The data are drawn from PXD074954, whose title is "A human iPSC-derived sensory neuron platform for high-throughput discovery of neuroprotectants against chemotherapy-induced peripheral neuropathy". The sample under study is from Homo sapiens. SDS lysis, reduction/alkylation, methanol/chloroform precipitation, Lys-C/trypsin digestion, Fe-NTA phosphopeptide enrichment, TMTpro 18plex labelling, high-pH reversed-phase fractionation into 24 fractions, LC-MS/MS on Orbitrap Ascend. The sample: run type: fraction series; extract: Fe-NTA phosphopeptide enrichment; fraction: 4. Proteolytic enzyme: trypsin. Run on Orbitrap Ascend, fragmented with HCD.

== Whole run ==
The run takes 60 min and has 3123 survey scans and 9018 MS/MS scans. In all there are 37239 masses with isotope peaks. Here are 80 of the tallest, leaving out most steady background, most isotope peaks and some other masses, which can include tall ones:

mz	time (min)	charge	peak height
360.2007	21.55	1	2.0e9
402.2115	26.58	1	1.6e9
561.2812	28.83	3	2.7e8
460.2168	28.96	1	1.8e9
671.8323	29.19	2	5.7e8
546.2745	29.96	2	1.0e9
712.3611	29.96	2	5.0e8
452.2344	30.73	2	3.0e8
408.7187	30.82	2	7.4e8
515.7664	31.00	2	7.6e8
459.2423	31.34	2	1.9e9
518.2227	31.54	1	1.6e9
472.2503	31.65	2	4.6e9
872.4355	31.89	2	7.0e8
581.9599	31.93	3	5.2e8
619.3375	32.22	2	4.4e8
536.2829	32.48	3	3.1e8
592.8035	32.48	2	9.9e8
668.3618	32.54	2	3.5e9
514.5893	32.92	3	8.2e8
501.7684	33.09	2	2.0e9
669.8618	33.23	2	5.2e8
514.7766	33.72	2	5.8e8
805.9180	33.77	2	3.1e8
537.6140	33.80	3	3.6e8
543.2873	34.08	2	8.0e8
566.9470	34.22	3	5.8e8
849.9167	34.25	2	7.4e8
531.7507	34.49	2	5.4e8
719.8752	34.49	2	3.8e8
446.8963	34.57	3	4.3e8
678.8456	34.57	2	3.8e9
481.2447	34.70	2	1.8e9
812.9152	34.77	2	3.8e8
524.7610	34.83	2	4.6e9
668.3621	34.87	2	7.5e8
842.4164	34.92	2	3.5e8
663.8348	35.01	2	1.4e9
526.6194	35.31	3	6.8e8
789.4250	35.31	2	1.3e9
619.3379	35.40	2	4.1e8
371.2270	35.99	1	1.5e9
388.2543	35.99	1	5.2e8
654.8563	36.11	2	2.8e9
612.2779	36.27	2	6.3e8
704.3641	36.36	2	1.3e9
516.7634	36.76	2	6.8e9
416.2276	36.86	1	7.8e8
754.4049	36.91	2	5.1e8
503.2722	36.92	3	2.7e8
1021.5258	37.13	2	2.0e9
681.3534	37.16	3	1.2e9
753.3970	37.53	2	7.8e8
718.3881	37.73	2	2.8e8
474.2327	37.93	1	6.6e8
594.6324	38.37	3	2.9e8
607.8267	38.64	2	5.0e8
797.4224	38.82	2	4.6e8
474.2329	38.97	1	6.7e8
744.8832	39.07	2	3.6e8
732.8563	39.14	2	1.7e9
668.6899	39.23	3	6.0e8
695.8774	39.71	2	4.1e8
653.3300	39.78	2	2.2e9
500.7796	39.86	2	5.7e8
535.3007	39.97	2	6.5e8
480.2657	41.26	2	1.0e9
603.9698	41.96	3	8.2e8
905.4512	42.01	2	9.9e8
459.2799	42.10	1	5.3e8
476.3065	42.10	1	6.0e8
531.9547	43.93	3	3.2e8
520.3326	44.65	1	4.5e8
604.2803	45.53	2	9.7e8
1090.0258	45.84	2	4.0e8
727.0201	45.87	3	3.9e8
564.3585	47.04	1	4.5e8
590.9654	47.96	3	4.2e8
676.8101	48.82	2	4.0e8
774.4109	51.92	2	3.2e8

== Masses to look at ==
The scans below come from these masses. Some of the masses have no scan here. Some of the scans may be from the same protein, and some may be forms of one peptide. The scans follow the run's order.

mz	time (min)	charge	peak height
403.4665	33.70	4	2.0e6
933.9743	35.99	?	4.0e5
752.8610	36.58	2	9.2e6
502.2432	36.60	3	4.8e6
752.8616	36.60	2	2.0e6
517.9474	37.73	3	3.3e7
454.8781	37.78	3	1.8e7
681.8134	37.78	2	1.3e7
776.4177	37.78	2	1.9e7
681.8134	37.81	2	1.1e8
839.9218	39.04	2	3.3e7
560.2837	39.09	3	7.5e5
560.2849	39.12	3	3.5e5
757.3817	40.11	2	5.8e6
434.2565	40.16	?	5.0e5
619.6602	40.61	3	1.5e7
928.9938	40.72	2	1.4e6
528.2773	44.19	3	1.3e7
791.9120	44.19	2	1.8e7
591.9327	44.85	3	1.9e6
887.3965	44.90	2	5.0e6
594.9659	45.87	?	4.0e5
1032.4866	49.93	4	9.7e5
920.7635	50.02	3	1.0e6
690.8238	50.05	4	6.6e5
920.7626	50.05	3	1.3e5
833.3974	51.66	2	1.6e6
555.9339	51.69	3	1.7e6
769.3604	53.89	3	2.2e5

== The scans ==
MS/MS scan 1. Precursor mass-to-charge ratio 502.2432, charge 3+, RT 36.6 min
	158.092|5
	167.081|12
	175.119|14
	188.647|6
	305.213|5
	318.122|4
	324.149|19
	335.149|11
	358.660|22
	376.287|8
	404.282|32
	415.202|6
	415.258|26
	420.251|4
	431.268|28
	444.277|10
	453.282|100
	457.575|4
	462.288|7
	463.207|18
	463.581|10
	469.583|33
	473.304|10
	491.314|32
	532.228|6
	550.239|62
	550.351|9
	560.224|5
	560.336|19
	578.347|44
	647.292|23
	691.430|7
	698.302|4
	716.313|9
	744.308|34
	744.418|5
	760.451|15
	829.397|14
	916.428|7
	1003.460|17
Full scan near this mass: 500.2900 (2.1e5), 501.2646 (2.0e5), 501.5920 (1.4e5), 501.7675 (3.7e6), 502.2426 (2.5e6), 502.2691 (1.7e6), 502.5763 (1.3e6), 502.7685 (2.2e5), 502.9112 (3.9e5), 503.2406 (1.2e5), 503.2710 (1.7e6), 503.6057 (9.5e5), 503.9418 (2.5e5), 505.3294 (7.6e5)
Peak assignments: y1 at 175.119 | y2 at 335.149 | y3 at 463.207 | y4 at 550.239 | y5 at 647.292 | y5(2+) at 324.149 | b1 at 404.282 | b2 at 491.314 | b3 at 578.347 | b4 at 691.430 | y1-NH3 at 158.092 | y2-NH3 at 318.122 | y4-H2O at 532.228 | y6-H3PO4 at 716.313 | y6-H3PO4(2+) at 358.660 | y7-H3PO4 at 829.397 | y7-H3PO4(2+) at 415.202 | y8-H3PO4 at 916.428 | y9-H3PO4 at 1003.460 | b2-H2O at 473.304 | b3-H2O at 560.336 | b5-H3PO4 at 760.451 | a1 at 376.287 | a3 at 550.351 | precursor-H3PO4(3+) at 469.583 | intact tag at 305.213
Assignment: [TMTpro]-VSSLS[Phospho]PSQC[Carbamidomethyl]R (very high)

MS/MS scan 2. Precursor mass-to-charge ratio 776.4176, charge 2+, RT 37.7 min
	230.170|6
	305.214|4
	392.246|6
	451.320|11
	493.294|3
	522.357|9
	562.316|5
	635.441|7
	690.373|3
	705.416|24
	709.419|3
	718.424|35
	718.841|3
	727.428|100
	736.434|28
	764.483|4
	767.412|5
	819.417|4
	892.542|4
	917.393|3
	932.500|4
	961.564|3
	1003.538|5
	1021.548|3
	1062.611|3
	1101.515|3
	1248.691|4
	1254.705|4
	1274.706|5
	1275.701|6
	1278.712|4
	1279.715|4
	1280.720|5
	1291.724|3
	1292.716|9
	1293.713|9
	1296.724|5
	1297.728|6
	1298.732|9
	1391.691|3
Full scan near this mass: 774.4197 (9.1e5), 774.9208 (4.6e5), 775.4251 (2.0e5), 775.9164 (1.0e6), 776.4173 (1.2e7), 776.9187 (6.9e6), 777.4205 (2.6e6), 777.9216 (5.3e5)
Peak assignments: y1 at 451.320 | y2 at 522.357 | y3 at 635.441 | y4 at 764.483 | y5 at 892.542 | b1 at 392.246 | b2 at 493.294 | b5 at 917.393 | b7 at 1101.515 | y6-H3PO4 at 961.564 | y7-H3PO4 at 1062.611 | b3-H3PO4 at 562.316 | b4-H3PO4 at 690.373 | b5-H3PO4 at 819.417 | b6-H3PO4 at 932.500 | b7-H3PO4 at 1003.538 | precursor-H3PO4(2+) at 727.428 | precursor-H2O(2+) at 767.412 | intact tag at 305.214
Assignment: [TMTpro]-STS[Phospho]QELAK[TMTpro] (very high)

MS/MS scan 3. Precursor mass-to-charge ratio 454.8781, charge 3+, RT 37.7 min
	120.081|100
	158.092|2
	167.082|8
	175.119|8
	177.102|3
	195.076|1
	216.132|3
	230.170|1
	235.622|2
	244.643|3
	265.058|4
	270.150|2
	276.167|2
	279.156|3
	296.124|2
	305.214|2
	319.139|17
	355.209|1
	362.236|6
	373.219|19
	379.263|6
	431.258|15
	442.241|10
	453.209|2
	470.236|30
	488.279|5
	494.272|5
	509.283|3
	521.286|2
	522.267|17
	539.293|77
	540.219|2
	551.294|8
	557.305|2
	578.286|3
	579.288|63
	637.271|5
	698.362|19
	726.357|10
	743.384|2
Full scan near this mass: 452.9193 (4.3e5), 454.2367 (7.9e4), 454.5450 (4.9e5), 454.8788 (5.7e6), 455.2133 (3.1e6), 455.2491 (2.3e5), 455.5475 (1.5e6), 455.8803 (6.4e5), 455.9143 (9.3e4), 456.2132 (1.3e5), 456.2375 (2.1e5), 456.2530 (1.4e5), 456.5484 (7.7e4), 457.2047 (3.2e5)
Peak assignments: y1 at 175.119 | y2 at 276.167 | y3 at 373.219 | y4 at 540.219 | y5 at 637.271 | y5(2+) at 319.139 | b1 at 362.236 | b2 at 522.267 | b3 at 579.288 | b4 at 726.357 | y1-NH3 at 158.092 | y3-H2O at 355.209 | y4-H3PO4 at 442.241 | y5-H3PO4 at 539.293 | y5-H3PO4(2+) at 270.150 | y7-H3PO4 at 743.384 | a2 at 494.272 | a3 at 551.294 | a4 at 698.362 | int PS[Phospho] at 265.058 | F immonium at 120.081 | intact tag at 305.214
Assignment: [TMTpro]-GC[Carbamidomethyl]GFPS[Phospho]PTR (very high)

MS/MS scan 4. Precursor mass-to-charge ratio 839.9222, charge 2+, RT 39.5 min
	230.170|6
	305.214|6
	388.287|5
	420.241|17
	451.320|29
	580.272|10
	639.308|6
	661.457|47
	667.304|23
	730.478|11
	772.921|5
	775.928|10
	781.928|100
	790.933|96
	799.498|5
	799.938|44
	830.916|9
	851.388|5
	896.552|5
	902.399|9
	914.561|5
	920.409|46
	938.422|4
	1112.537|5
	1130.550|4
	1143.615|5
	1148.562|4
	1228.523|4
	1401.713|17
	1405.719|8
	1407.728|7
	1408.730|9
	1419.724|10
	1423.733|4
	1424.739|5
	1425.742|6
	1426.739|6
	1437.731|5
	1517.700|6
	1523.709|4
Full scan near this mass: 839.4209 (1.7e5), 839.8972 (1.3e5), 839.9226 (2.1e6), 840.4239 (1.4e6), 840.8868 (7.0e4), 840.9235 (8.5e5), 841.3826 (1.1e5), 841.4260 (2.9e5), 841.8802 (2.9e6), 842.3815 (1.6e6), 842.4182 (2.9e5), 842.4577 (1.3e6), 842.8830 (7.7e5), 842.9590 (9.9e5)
Peak assignments: y1 at 451.320 | y3 at 661.457 | b1 at 420.241 | b2 at 580.272 | b3 at 667.304 | b5 at 851.388 | b8 at 1228.523 | y4-H3PO4 at 730.478 | y6-H3PO4 at 914.561 | b6-H3PO4 at 920.409 | b8-H3PO4 at 1130.550 | a3 at 639.308 | precursor-H3PO4(2+) at 790.933 | precursor-H2O(2+) at 830.916 | intact tag at 305.214
Assignment: [TMTpro]-DC[Carbamidomethyl]SPSS[Phospho]PLK[TMTpro] (very high)

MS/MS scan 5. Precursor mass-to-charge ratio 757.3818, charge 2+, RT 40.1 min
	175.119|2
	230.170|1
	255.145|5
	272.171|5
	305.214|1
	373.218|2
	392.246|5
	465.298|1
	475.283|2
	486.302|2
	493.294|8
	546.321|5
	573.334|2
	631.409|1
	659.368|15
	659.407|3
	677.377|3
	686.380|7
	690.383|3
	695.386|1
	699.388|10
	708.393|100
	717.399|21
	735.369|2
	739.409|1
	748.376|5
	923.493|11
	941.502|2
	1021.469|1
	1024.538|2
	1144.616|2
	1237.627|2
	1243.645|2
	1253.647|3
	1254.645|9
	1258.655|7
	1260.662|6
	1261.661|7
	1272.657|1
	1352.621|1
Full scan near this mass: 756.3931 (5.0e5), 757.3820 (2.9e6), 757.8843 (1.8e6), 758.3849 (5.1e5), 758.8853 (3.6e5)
Peak assignments: y1 at 175.119 | y2 at 272.171 | y3 at 373.218 | y4 at 486.302 | y5 at 573.334 | y9 at 1021.469 | b1 at 392.246 | b2 at 493.294 | b4 at 677.377 | y2-NH3 at 255.145 | y7-H3PO4 at 739.409 | y9-H3PO4 at 923.493 | y10-H3PO4 at 1024.538 | b2-H2O at 475.283 | b4-H2O at 659.368 | b9-H3PO4 at 1144.616 | a2 at 465.298 | precursor-H3PO4(2+) at 708.393 | precursor-H2O(2+) at 748.376 | intact tag at 305.214
Assignment: [TMTpro]-STPSPS[Phospho]SLTPR (moderate); or [TMTpro]-STPS[Phospho]PSSLTPR (very low)
Positional isomers that this scan does not fully resolve.

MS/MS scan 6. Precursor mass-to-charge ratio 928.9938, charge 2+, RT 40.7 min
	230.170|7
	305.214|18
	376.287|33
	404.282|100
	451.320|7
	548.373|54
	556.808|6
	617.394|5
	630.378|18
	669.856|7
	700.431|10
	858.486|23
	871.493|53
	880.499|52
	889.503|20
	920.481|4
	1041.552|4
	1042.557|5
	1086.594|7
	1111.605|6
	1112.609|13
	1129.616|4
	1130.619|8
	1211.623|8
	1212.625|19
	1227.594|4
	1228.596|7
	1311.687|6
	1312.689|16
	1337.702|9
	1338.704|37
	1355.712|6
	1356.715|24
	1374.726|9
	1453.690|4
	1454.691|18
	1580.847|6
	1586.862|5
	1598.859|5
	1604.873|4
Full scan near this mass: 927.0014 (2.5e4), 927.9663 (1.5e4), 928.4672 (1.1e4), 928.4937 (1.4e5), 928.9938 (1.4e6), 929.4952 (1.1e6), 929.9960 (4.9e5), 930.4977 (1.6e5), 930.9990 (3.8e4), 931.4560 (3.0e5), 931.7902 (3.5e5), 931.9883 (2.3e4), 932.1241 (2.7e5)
Peak assignments: y1 at 451.320 | y2 at 548.373 | y8 at 1227.594 | y10 at 1453.690 | b1 at 404.282 | b3 at 630.378 | b7 at 1041.552 | y3-H3PO4 at 617.394 | y8-H3PO4 at 1129.616 | y10-H3PO4 at 1355.712 | b9-H3PO4 at 1211.623 | a1 at 376.287 | precursor-NH3(2+) at 920.481 | intact tag at 305.214 | b7 13C at 1042.557
Assignment: [TMTpro]-VPEPEGQTS[Phospho]PK[TMTpro] (high)

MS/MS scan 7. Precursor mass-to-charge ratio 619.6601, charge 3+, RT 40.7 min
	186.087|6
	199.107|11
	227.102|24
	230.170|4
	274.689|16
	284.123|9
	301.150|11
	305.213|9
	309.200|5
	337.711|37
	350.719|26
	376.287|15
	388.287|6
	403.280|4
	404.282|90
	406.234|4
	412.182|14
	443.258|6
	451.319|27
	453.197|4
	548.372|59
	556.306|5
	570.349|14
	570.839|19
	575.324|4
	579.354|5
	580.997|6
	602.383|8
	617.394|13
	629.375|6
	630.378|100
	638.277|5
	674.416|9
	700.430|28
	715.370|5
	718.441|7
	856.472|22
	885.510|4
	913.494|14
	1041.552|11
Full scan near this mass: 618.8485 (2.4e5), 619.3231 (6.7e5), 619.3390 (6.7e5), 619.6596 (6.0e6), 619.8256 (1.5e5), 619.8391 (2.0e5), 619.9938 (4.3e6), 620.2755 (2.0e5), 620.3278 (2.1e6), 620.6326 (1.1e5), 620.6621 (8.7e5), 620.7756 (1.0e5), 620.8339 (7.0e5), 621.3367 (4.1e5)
Same neutral mass as scan 6, at another charge and at about the same time. Shared peaks include scan 6's b1, b3, b7, y1 and y2.
Peak assignments: y1 at 451.319 | y2 at 548.372 | y2(2+) at 274.689 | y3 at 715.370 | b1 at 404.282 | b3 at 630.378 | b5 at 856.472 | b6 at 913.494 | b7 at 1041.552 | y3-H3PO4 at 617.394 | y3-H3PO4(2+) at 309.200 | y4-H3PO4 at 718.441 | a1 at 376.287 | a3 at 602.383 | int GQ at 186.087 | int PE-CO at 199.107 | int PE at 227.102 | int PEG at 284.123 | int PEGQ at 412.182 | int PEPE at 453.197 | int PEPEGQ at 638.277 | intact tag at 305.213
Assignment: [TMTpro]-VPEPEGQTS[Phospho]PK[TMTpro] (very high)

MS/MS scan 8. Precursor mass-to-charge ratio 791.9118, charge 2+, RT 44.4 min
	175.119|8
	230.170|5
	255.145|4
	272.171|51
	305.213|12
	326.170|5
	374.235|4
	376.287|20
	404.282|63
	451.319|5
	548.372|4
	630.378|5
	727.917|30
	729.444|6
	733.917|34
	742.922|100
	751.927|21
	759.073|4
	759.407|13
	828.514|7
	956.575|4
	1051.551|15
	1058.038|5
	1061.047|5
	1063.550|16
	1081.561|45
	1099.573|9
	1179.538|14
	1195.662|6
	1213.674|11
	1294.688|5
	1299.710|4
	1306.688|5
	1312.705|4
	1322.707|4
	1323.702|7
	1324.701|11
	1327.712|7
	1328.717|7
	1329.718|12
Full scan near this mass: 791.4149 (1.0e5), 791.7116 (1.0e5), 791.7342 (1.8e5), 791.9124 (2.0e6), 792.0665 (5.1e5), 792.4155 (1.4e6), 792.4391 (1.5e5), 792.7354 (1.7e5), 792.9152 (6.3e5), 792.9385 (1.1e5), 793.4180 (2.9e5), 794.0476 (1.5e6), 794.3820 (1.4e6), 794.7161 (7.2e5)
Peak assignments: y1 at 175.119 | y2 at 272.171 | y10 at 1179.538 | b1 at 404.282 | b3 at 630.378 | b4 at 729.444 | b5 at 828.514 | b6 at 956.575 | y2-NH3 at 255.145 | y10-H3PO4 at 1081.561 | b9-H3PO4 at 1213.674 | a1 at 376.287 | precursor-H3PO4(2+) at 742.922 | int PEV at 326.170 | intact tag at 305.213
Assignment: [TMTpro]-VPEVVQTSS[Phospho]PR (high); or [TMTpro]-VPEVVQTS[Phospho]SPR (very low)
Positional isomers that this scan does not fully resolve.

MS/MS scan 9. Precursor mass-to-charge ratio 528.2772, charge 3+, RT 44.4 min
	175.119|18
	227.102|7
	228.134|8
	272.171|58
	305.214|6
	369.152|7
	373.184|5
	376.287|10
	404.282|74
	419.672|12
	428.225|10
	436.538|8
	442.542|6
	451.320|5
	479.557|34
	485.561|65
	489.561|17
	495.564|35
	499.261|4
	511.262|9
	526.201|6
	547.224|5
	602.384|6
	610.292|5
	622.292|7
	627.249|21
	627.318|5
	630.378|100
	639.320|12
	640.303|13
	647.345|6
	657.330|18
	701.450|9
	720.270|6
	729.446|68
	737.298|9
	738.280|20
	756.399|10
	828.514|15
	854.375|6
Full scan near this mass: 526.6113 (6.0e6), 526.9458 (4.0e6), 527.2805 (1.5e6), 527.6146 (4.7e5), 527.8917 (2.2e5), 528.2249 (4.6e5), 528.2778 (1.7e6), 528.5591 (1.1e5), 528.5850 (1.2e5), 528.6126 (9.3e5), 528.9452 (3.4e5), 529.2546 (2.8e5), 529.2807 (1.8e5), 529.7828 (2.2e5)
The same neutral mass as scan 8, at another charge and at about the same time. Shared peaks include that scan's b1, b3, b4, b5, y1 and y2.
Peak assignments: y1 at 175.119 | y2 at 272.171 | y4 at 526.201 | y5 at 627.249 | y7 at 854.375 | b1 at 404.282 | b3 at 630.378 | b4 at 729.446 | b5 at 828.514 | y4-H3PO4 at 428.225 | y6-H3PO4 at 657.330 | y6-H2O at 737.298 | y6-NH3 at 738.280 | y6-H2O(2+) at 369.152 | y7-H3PO4 at 756.399 | a1 at 376.287 | a3 at 602.384 | a4 at 701.450 | int PE at 227.102 | int VQ at 228.134 | intact tag at 305.214
Assignment: [TMTpro]-VPEVVQTSS[Phospho]PR (high); or [TMTpro]-VPEVVQTS[Phospho]SPR (very low)
Positional isomers that this scan does not fully resolve.

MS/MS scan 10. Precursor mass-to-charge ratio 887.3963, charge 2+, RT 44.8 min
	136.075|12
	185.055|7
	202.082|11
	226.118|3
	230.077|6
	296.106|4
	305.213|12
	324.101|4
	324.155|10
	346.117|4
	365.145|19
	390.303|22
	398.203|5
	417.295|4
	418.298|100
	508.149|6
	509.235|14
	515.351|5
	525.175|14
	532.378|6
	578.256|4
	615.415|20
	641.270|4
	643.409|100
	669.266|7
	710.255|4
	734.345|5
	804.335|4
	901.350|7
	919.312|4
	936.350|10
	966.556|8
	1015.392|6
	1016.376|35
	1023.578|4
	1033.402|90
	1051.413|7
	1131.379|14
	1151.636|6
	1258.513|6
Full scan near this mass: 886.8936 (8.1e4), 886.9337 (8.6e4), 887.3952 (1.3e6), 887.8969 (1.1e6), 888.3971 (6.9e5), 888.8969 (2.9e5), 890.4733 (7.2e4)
Peak assignments: y9 at 1131.379 | b1 at 418.298 | b2 at 515.351 | b3 at 643.409 | b6 at 966.556 | b7 at 1023.578 | b8 at 1151.636 | y2-H3PO4 at 202.082 | y3-H3PO4 at 365.145 | y4-H3PO4 at 525.175 | y6-H3PO4 at 710.255 | y8-H3PO4 at 936.350 | y9-H3PO4 at 1033.402 | y11-H3PO4 at 1258.513 | a1 at 390.303 | a3 at 615.415 | int PQ at 226.118 | int C[Carbamidomethyl]Y-CO at 296.106 | int C[Carbamidomethyl]Y at 324.101 | int PPE at 324.155 | int GQC[Carbamidomethyl] at 346.117 | int PPEGQ at 509.235 | int PPEGQC[Carbamidomethyl] at 669.266 | Y immonium at 136.075 | intact tag at 305.213
Assignment: [TMTpro]-LPQPPEGQC[Carbamidomethyl]YS[Phospho]N (very high)

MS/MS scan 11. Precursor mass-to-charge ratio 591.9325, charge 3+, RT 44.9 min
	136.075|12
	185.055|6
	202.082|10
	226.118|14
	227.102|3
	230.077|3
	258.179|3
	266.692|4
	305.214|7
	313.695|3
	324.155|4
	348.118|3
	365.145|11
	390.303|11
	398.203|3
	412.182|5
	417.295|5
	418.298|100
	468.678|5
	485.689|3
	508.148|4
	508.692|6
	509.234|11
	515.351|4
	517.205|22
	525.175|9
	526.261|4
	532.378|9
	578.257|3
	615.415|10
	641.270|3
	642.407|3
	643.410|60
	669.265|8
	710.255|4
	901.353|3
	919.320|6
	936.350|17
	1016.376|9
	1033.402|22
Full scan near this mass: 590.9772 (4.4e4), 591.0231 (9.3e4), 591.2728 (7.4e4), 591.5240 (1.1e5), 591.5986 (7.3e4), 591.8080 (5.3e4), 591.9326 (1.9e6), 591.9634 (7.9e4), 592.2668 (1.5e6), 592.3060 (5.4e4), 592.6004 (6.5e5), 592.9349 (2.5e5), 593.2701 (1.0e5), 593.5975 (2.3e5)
Same neutral mass as scan 10, at another charge and at about the same time. Shared peaks include that scan's b1, b2 and b3.
Peak assignments: b1 at 418.298 | b2 at 515.351 | b3 at 643.410 | y2-H3PO4 at 202.082 | y3-H3PO4 at 365.145 | y4-H3PO4 at 525.175 | y6-H3PO4 at 710.255 | y8-H3PO4 at 936.350 | y9-H3PO4 at 1033.402 | a1 at 390.303 | a3 at 615.415 | int PQ at 226.118 | int PE at 227.102 | int PPE at 324.155 | int PEGQ at 412.182 | int PPEGQ at 509.234 | int PPEGQC[Carbamidomethyl] at 669.265 | Y immonium at 136.075 | intact tag at 305.214
Assignment: [TMTpro]-LPQPPEGQC[Carbamidomethyl]YS[Phospho]N (very high)

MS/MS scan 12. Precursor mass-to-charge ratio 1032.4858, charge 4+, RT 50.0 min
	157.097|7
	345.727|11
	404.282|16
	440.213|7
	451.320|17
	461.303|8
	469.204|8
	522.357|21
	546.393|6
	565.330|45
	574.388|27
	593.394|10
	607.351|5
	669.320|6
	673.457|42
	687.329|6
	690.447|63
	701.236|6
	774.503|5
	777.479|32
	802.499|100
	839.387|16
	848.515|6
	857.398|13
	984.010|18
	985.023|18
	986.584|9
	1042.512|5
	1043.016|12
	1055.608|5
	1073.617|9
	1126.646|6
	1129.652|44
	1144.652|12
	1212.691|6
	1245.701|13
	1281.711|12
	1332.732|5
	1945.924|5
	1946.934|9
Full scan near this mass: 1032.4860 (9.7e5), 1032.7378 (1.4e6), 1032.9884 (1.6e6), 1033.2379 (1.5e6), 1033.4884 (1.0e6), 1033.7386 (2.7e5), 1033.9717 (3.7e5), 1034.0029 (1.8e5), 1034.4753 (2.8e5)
Peak assignments: y1 at 451.320 | y2 at 522.357 | y3 at 593.394 | y4 at 690.447 | y4(2+) at 345.727 | y5 at 777.479 | y6 at 848.515 | y9 at 1129.652 | y9(2+) at 565.330 | y19(2+) at 1042.512 | b1 at 404.282 | b2 at 461.303 | b3 at 574.388 | b4 at 673.457 | b5 at 802.499 | b7 at 986.584 | b8 at 1073.617 | b9 at 1144.652 | b10 at 1245.701 | b11 at 1332.732 | y10-H3PO4 at 1212.691 | b8-H2O at 1055.608 | b9-H2O at 1126.646 | b18-H3PO4 at 1945.924 | a3 at 546.393 | a5 at 774.503 | int PPSAS at 440.213 | y19(2+) 13C at 1043.016 | b18-H3PO4 13C at 1946.934
Assignment: [TMTpro]-VGIVEPSSATSGDS[Phospho]DDAAPSGSGTLSST[Phospho]PPSASPAAK[TMTpro] (very low); or [TMTpro]-VGIVEPSSATSGDS[Phospho]DDAAPSGSGTLS[Phospho]STPPSASPAAK[TMTpro] (very low); or [TMTpro]-VGIVEPSSATSGDS[Phospho]DDAAPSGS[Phospho]GTLSSTPPSASPAAK[TMTpro] (very low); or [TMTpro]-VGIVEPSSATSGDS[Phospho]DDAAPS[Phospho]GSGTLSSTPPSASPAAK[TMTpro] (very low)
Positional isomers that this scan does not fully resolve.

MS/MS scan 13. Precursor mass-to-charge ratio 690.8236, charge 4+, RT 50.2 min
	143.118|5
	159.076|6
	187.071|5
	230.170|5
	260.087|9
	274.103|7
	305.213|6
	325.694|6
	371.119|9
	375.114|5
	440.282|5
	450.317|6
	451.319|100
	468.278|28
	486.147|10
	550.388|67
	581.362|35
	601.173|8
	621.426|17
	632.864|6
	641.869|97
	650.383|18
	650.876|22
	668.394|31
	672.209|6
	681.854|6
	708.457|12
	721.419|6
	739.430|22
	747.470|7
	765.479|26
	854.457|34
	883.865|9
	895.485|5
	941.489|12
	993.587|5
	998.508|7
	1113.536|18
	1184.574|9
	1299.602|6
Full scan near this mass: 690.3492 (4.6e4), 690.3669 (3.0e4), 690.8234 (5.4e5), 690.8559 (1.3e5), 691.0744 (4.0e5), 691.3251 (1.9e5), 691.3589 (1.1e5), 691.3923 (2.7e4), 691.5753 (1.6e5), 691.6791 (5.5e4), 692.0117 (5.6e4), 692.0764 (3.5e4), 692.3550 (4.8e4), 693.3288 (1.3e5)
Peak assignments: y1 at 451.319 | y2 at 550.388 | y3 at 621.426 | y4 at 708.457 | y5 at 765.479 | y7 at 993.587 | b1 at 468.278 | b2 at 581.362 | b3 at 668.394 | b4 at 739.430 | b5 at 854.457 | b6 at 941.489 | b7 at 998.508 | b8 at 1113.536 | b9 at 1184.574 | b10 at 1299.602 | y5-H2O at 747.470 | b3-H2O at 650.383 | b4-H2O at 721.419 | a1 at 440.282 | int SA at 159.076 | int AD at 187.071 | int DSG at 260.087 | int SAD at 274.103 | int DSGD at 375.114 | intact tag at 305.213
Assignment: [TMTpro]-YLSADSGDADDS[Phospho]DADLGSAVK[TMTpro] (very high)

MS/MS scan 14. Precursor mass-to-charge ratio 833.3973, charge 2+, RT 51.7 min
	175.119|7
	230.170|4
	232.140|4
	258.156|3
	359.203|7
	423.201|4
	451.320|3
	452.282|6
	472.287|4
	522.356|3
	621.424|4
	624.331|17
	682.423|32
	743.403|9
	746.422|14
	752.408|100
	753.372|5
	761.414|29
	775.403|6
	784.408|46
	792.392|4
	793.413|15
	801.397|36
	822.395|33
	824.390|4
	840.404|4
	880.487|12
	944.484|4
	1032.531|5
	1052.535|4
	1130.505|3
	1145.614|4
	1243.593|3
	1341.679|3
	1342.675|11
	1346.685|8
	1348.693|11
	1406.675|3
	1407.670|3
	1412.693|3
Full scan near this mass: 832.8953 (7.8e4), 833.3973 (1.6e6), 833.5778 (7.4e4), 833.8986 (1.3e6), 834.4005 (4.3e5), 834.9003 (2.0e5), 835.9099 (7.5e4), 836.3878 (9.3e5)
Peak assignments: y1 at 175.119 | y3 at 423.201 | y6 at 746.422 | b1 at 452.282 | b3 at 624.331 | b4 at 753.372 | b7 at 1130.505 | b8 at 1243.593 | y2-CH4SO at 258.156 | y3-CH4SO at 359.203 | y4-CH4SO at 472.287 | y6-CH4SO at 682.423 | y8-H3PO4 at 944.484 | b5-H3PO4 at 822.395 | b7-H3PO4 at 1032.531 | b8-H3PO4 at 1145.614 | precursor-H3PO4(2+) at 784.408 | precursor-CH4SO(2+) at 801.397 | precursor-H2O(2+) at 824.390
Assignment: [TMTpro]-FGDES[Phospho]PLLTM[Oxidation]R (very high)

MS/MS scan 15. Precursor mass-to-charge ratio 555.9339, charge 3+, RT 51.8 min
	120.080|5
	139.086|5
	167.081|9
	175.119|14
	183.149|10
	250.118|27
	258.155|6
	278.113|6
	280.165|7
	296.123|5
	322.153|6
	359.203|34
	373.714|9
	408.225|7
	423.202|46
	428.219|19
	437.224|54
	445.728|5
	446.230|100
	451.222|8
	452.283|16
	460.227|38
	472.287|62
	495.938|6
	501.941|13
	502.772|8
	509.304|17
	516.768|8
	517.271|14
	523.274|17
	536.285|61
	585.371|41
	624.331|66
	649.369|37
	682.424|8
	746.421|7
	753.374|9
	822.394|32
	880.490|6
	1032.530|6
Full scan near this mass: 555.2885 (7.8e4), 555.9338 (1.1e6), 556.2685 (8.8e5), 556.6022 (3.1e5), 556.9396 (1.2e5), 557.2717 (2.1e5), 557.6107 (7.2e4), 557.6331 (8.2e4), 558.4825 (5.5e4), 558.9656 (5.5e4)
The same neutral mass as scan 14, in a different charge state and at about the same time. The peaks in common include that scan's b1, b3, b4, y1, y3 and y6.
Peak assignments: y1 at 175.119 | y2 at 322.153 | y3 at 423.202 | y4 at 536.285 | y5 at 649.369 | y6 at 746.421 | y6(2+) at 373.714 | b1 at 452.283 | b2 at 509.304 | b3 at 624.331 | b4 at 753.374 | y2-CH4SO at 258.155 | y3-CH4SO at 359.203 | y4-CH4SO at 472.287 | y5-CH4SO at 585.371 | y6-CH4SO at 682.424 | y7-H3PO4(2+) at 408.225 | b5-H3PO4 at 822.394 | b7-H3PO4 at 1032.530 | precursor-H3PO4(3+) at 523.274 | F immonium at 120.080
Assignment: [TMTpro]-FGDES[Phospho]PLLTM[Oxidation]R (very high)

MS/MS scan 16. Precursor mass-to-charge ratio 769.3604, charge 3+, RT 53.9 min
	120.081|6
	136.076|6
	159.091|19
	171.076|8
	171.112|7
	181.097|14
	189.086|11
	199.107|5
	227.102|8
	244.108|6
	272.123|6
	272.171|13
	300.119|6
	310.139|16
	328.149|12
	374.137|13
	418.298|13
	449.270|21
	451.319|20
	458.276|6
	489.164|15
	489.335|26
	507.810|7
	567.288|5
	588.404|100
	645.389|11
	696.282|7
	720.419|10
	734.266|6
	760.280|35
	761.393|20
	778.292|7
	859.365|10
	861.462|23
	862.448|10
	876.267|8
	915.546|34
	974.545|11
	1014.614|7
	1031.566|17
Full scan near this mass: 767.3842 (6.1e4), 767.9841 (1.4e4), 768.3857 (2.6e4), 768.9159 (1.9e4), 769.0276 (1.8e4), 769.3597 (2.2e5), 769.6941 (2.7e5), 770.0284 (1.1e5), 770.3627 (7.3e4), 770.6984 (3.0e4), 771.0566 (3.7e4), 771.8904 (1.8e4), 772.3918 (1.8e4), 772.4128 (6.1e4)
Peak assignments: y7 at 876.267 | b1 at 418.298 | b2 at 489.335 | b3 at 588.404 | b6 at 915.546 | b7 at 1014.614 | y2-H3PO4 at 189.086 | y7-H3PO4 at 778.292 | int PTE-H2O at 310.139 | int PTE at 328.149 | int PEM[Oxidation] at 374.137 | int PEM[Oxidation]D at 489.164
Assignment: [TMTpro]-LAVPTEVSTEVPEM[Oxidation]DTS[Phospho]T (low); or [TMTpro]-LAVPTEVSTEVPEM[Oxidation]DT[Phospho]ST (very low); or [TMTpro]-LAVPTEVSTEVPEM[Oxidation]DTST[Phospho] (very low); or [TMTpro]-LAVPTEVS[Phospho]TEVPEM[Oxidation]DTST (very low)
Positional isomers that this scan does not fully resolve.

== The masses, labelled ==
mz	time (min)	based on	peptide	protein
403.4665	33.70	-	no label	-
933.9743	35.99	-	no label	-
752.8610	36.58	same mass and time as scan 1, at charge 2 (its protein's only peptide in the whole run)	[TMTpro]-VSSLS[Phospho]PSQC[Carbamidomethyl]R	THSD1 (rests on one peptide)
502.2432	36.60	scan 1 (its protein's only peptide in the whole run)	[TMTpro]-VSSLS[Phospho]PSQC[Carbamidomethyl]R	THSD1 (rests on one peptide)
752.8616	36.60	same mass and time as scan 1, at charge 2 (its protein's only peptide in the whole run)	[TMTpro]-VSSLS[Phospho]PSQC[Carbamidomethyl]R	THSD1 (rests on one peptide)
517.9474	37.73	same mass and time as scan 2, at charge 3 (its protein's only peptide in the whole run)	[TMTpro]-STS[Phospho]QELAK[TMTpro]	SLC45A4 (rests on one peptide)
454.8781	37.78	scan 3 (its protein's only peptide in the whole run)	[TMTpro]-GC[Carbamidomethyl]GFPS[Phospho]PTR	ARHGAP31 (rests on one peptide)
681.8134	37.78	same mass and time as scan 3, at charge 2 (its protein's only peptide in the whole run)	[TMTpro]-GC[Carbamidomethyl]GFPS[Phospho]PTR	ARHGAP31 (rests on one peptide)
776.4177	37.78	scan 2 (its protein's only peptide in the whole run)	[TMTpro]-STS[Phospho]QELAK[TMTpro]	SLC45A4 (rests on one peptide)
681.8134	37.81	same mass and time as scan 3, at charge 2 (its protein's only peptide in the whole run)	[TMTpro]-GC[Carbamidomethyl]GFPS[Phospho]PTR	ARHGAP31 (rests on one peptide)
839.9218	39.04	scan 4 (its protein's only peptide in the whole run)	[TMTpro]-DC[Carbamidomethyl]SPSS[Phospho]PLK[TMTpro]	DMXL1 (rests on one peptide)
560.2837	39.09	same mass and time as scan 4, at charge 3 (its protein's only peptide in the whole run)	[TMTpro]-DC[Carbamidomethyl]SPSS[Phospho]PLK[TMTpro]	DMXL1 (rests on one peptide)
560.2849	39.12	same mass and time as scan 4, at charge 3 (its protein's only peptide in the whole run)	[TMTpro]-DC[Carbamidomethyl]SPSS[Phospho]PLK[TMTpro]	DMXL1 (rests on one peptide)
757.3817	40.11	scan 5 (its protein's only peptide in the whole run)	[TMTpro]-STPSPS[Phospho]SLTPR (site uncertain)	PSRC1 (rests on one peptide)
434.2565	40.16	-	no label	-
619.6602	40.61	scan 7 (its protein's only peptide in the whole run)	[TMTpro]-VPEPEGQTS[Phospho]PK[TMTpro]	PAN2 (rests on one peptide)
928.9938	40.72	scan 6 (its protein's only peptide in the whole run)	[TMTpro]-VPEPEGQTS[Phospho]PK[TMTpro]	PAN2 (rests on one peptide)
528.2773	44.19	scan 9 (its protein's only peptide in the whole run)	[TMTpro]-VPEVVQTSS[Phospho]PR (site uncertain)	PALM3 (rests on one peptide)
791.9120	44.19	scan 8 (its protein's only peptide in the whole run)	[TMTpro]-VPEVVQTSS[Phospho]PR (site uncertain)	PALM3 (rests on one peptide)
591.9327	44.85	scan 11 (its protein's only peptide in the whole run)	[TMTpro]-LPQPPEGQC[Carbamidomethyl]YS[Phospho]N	UBE2V1 (rests on one peptide)
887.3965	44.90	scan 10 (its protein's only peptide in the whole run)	[TMTpro]-LPQPPEGQC[Carbamidomethyl]YS[Phospho]N	UBE2V1 (rests on one peptide)
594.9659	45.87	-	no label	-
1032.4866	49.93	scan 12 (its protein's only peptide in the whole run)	[TMTpro]-VGIVEPSSATSGDS[Phospho]DDAAPSGSGTLSST[Phospho]PPSASPAAK[TMTpro] (only a guess)	PACS2, if the peptide is right (rests on one peptide)
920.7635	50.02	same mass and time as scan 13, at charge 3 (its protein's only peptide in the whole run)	[TMTpro]-YLSADSGDADDS[Phospho]DADLGSAVK[TMTpro]	TTF1 (rests on one peptide)
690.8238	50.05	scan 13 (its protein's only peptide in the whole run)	[TMTpro]-YLSADSGDADDS[Phospho]DADLGSAVK[TMTpro]	TTF1 (rests on one peptide)
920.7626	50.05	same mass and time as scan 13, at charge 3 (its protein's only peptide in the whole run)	[TMTpro]-YLSADSGDADDS[Phospho]DADLGSAVK[TMTpro]	TTF1 (rests on one peptide)
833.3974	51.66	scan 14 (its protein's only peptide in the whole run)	[TMTpro]-FGDES[Phospho]PLLTM[Oxidation]R	BTBD7 (rests on one peptide)
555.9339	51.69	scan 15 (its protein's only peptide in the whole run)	[TMTpro]-FGDES[Phospho]PLLTM[Oxidation]R	BTBD7 (rests on one peptide)
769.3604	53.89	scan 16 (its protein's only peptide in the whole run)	[TMTpro]-LAVPTEVSTEVPEM[Oxidation]DTS[Phospho]T (site uncertain)	ZNF593 (rests on one peptide)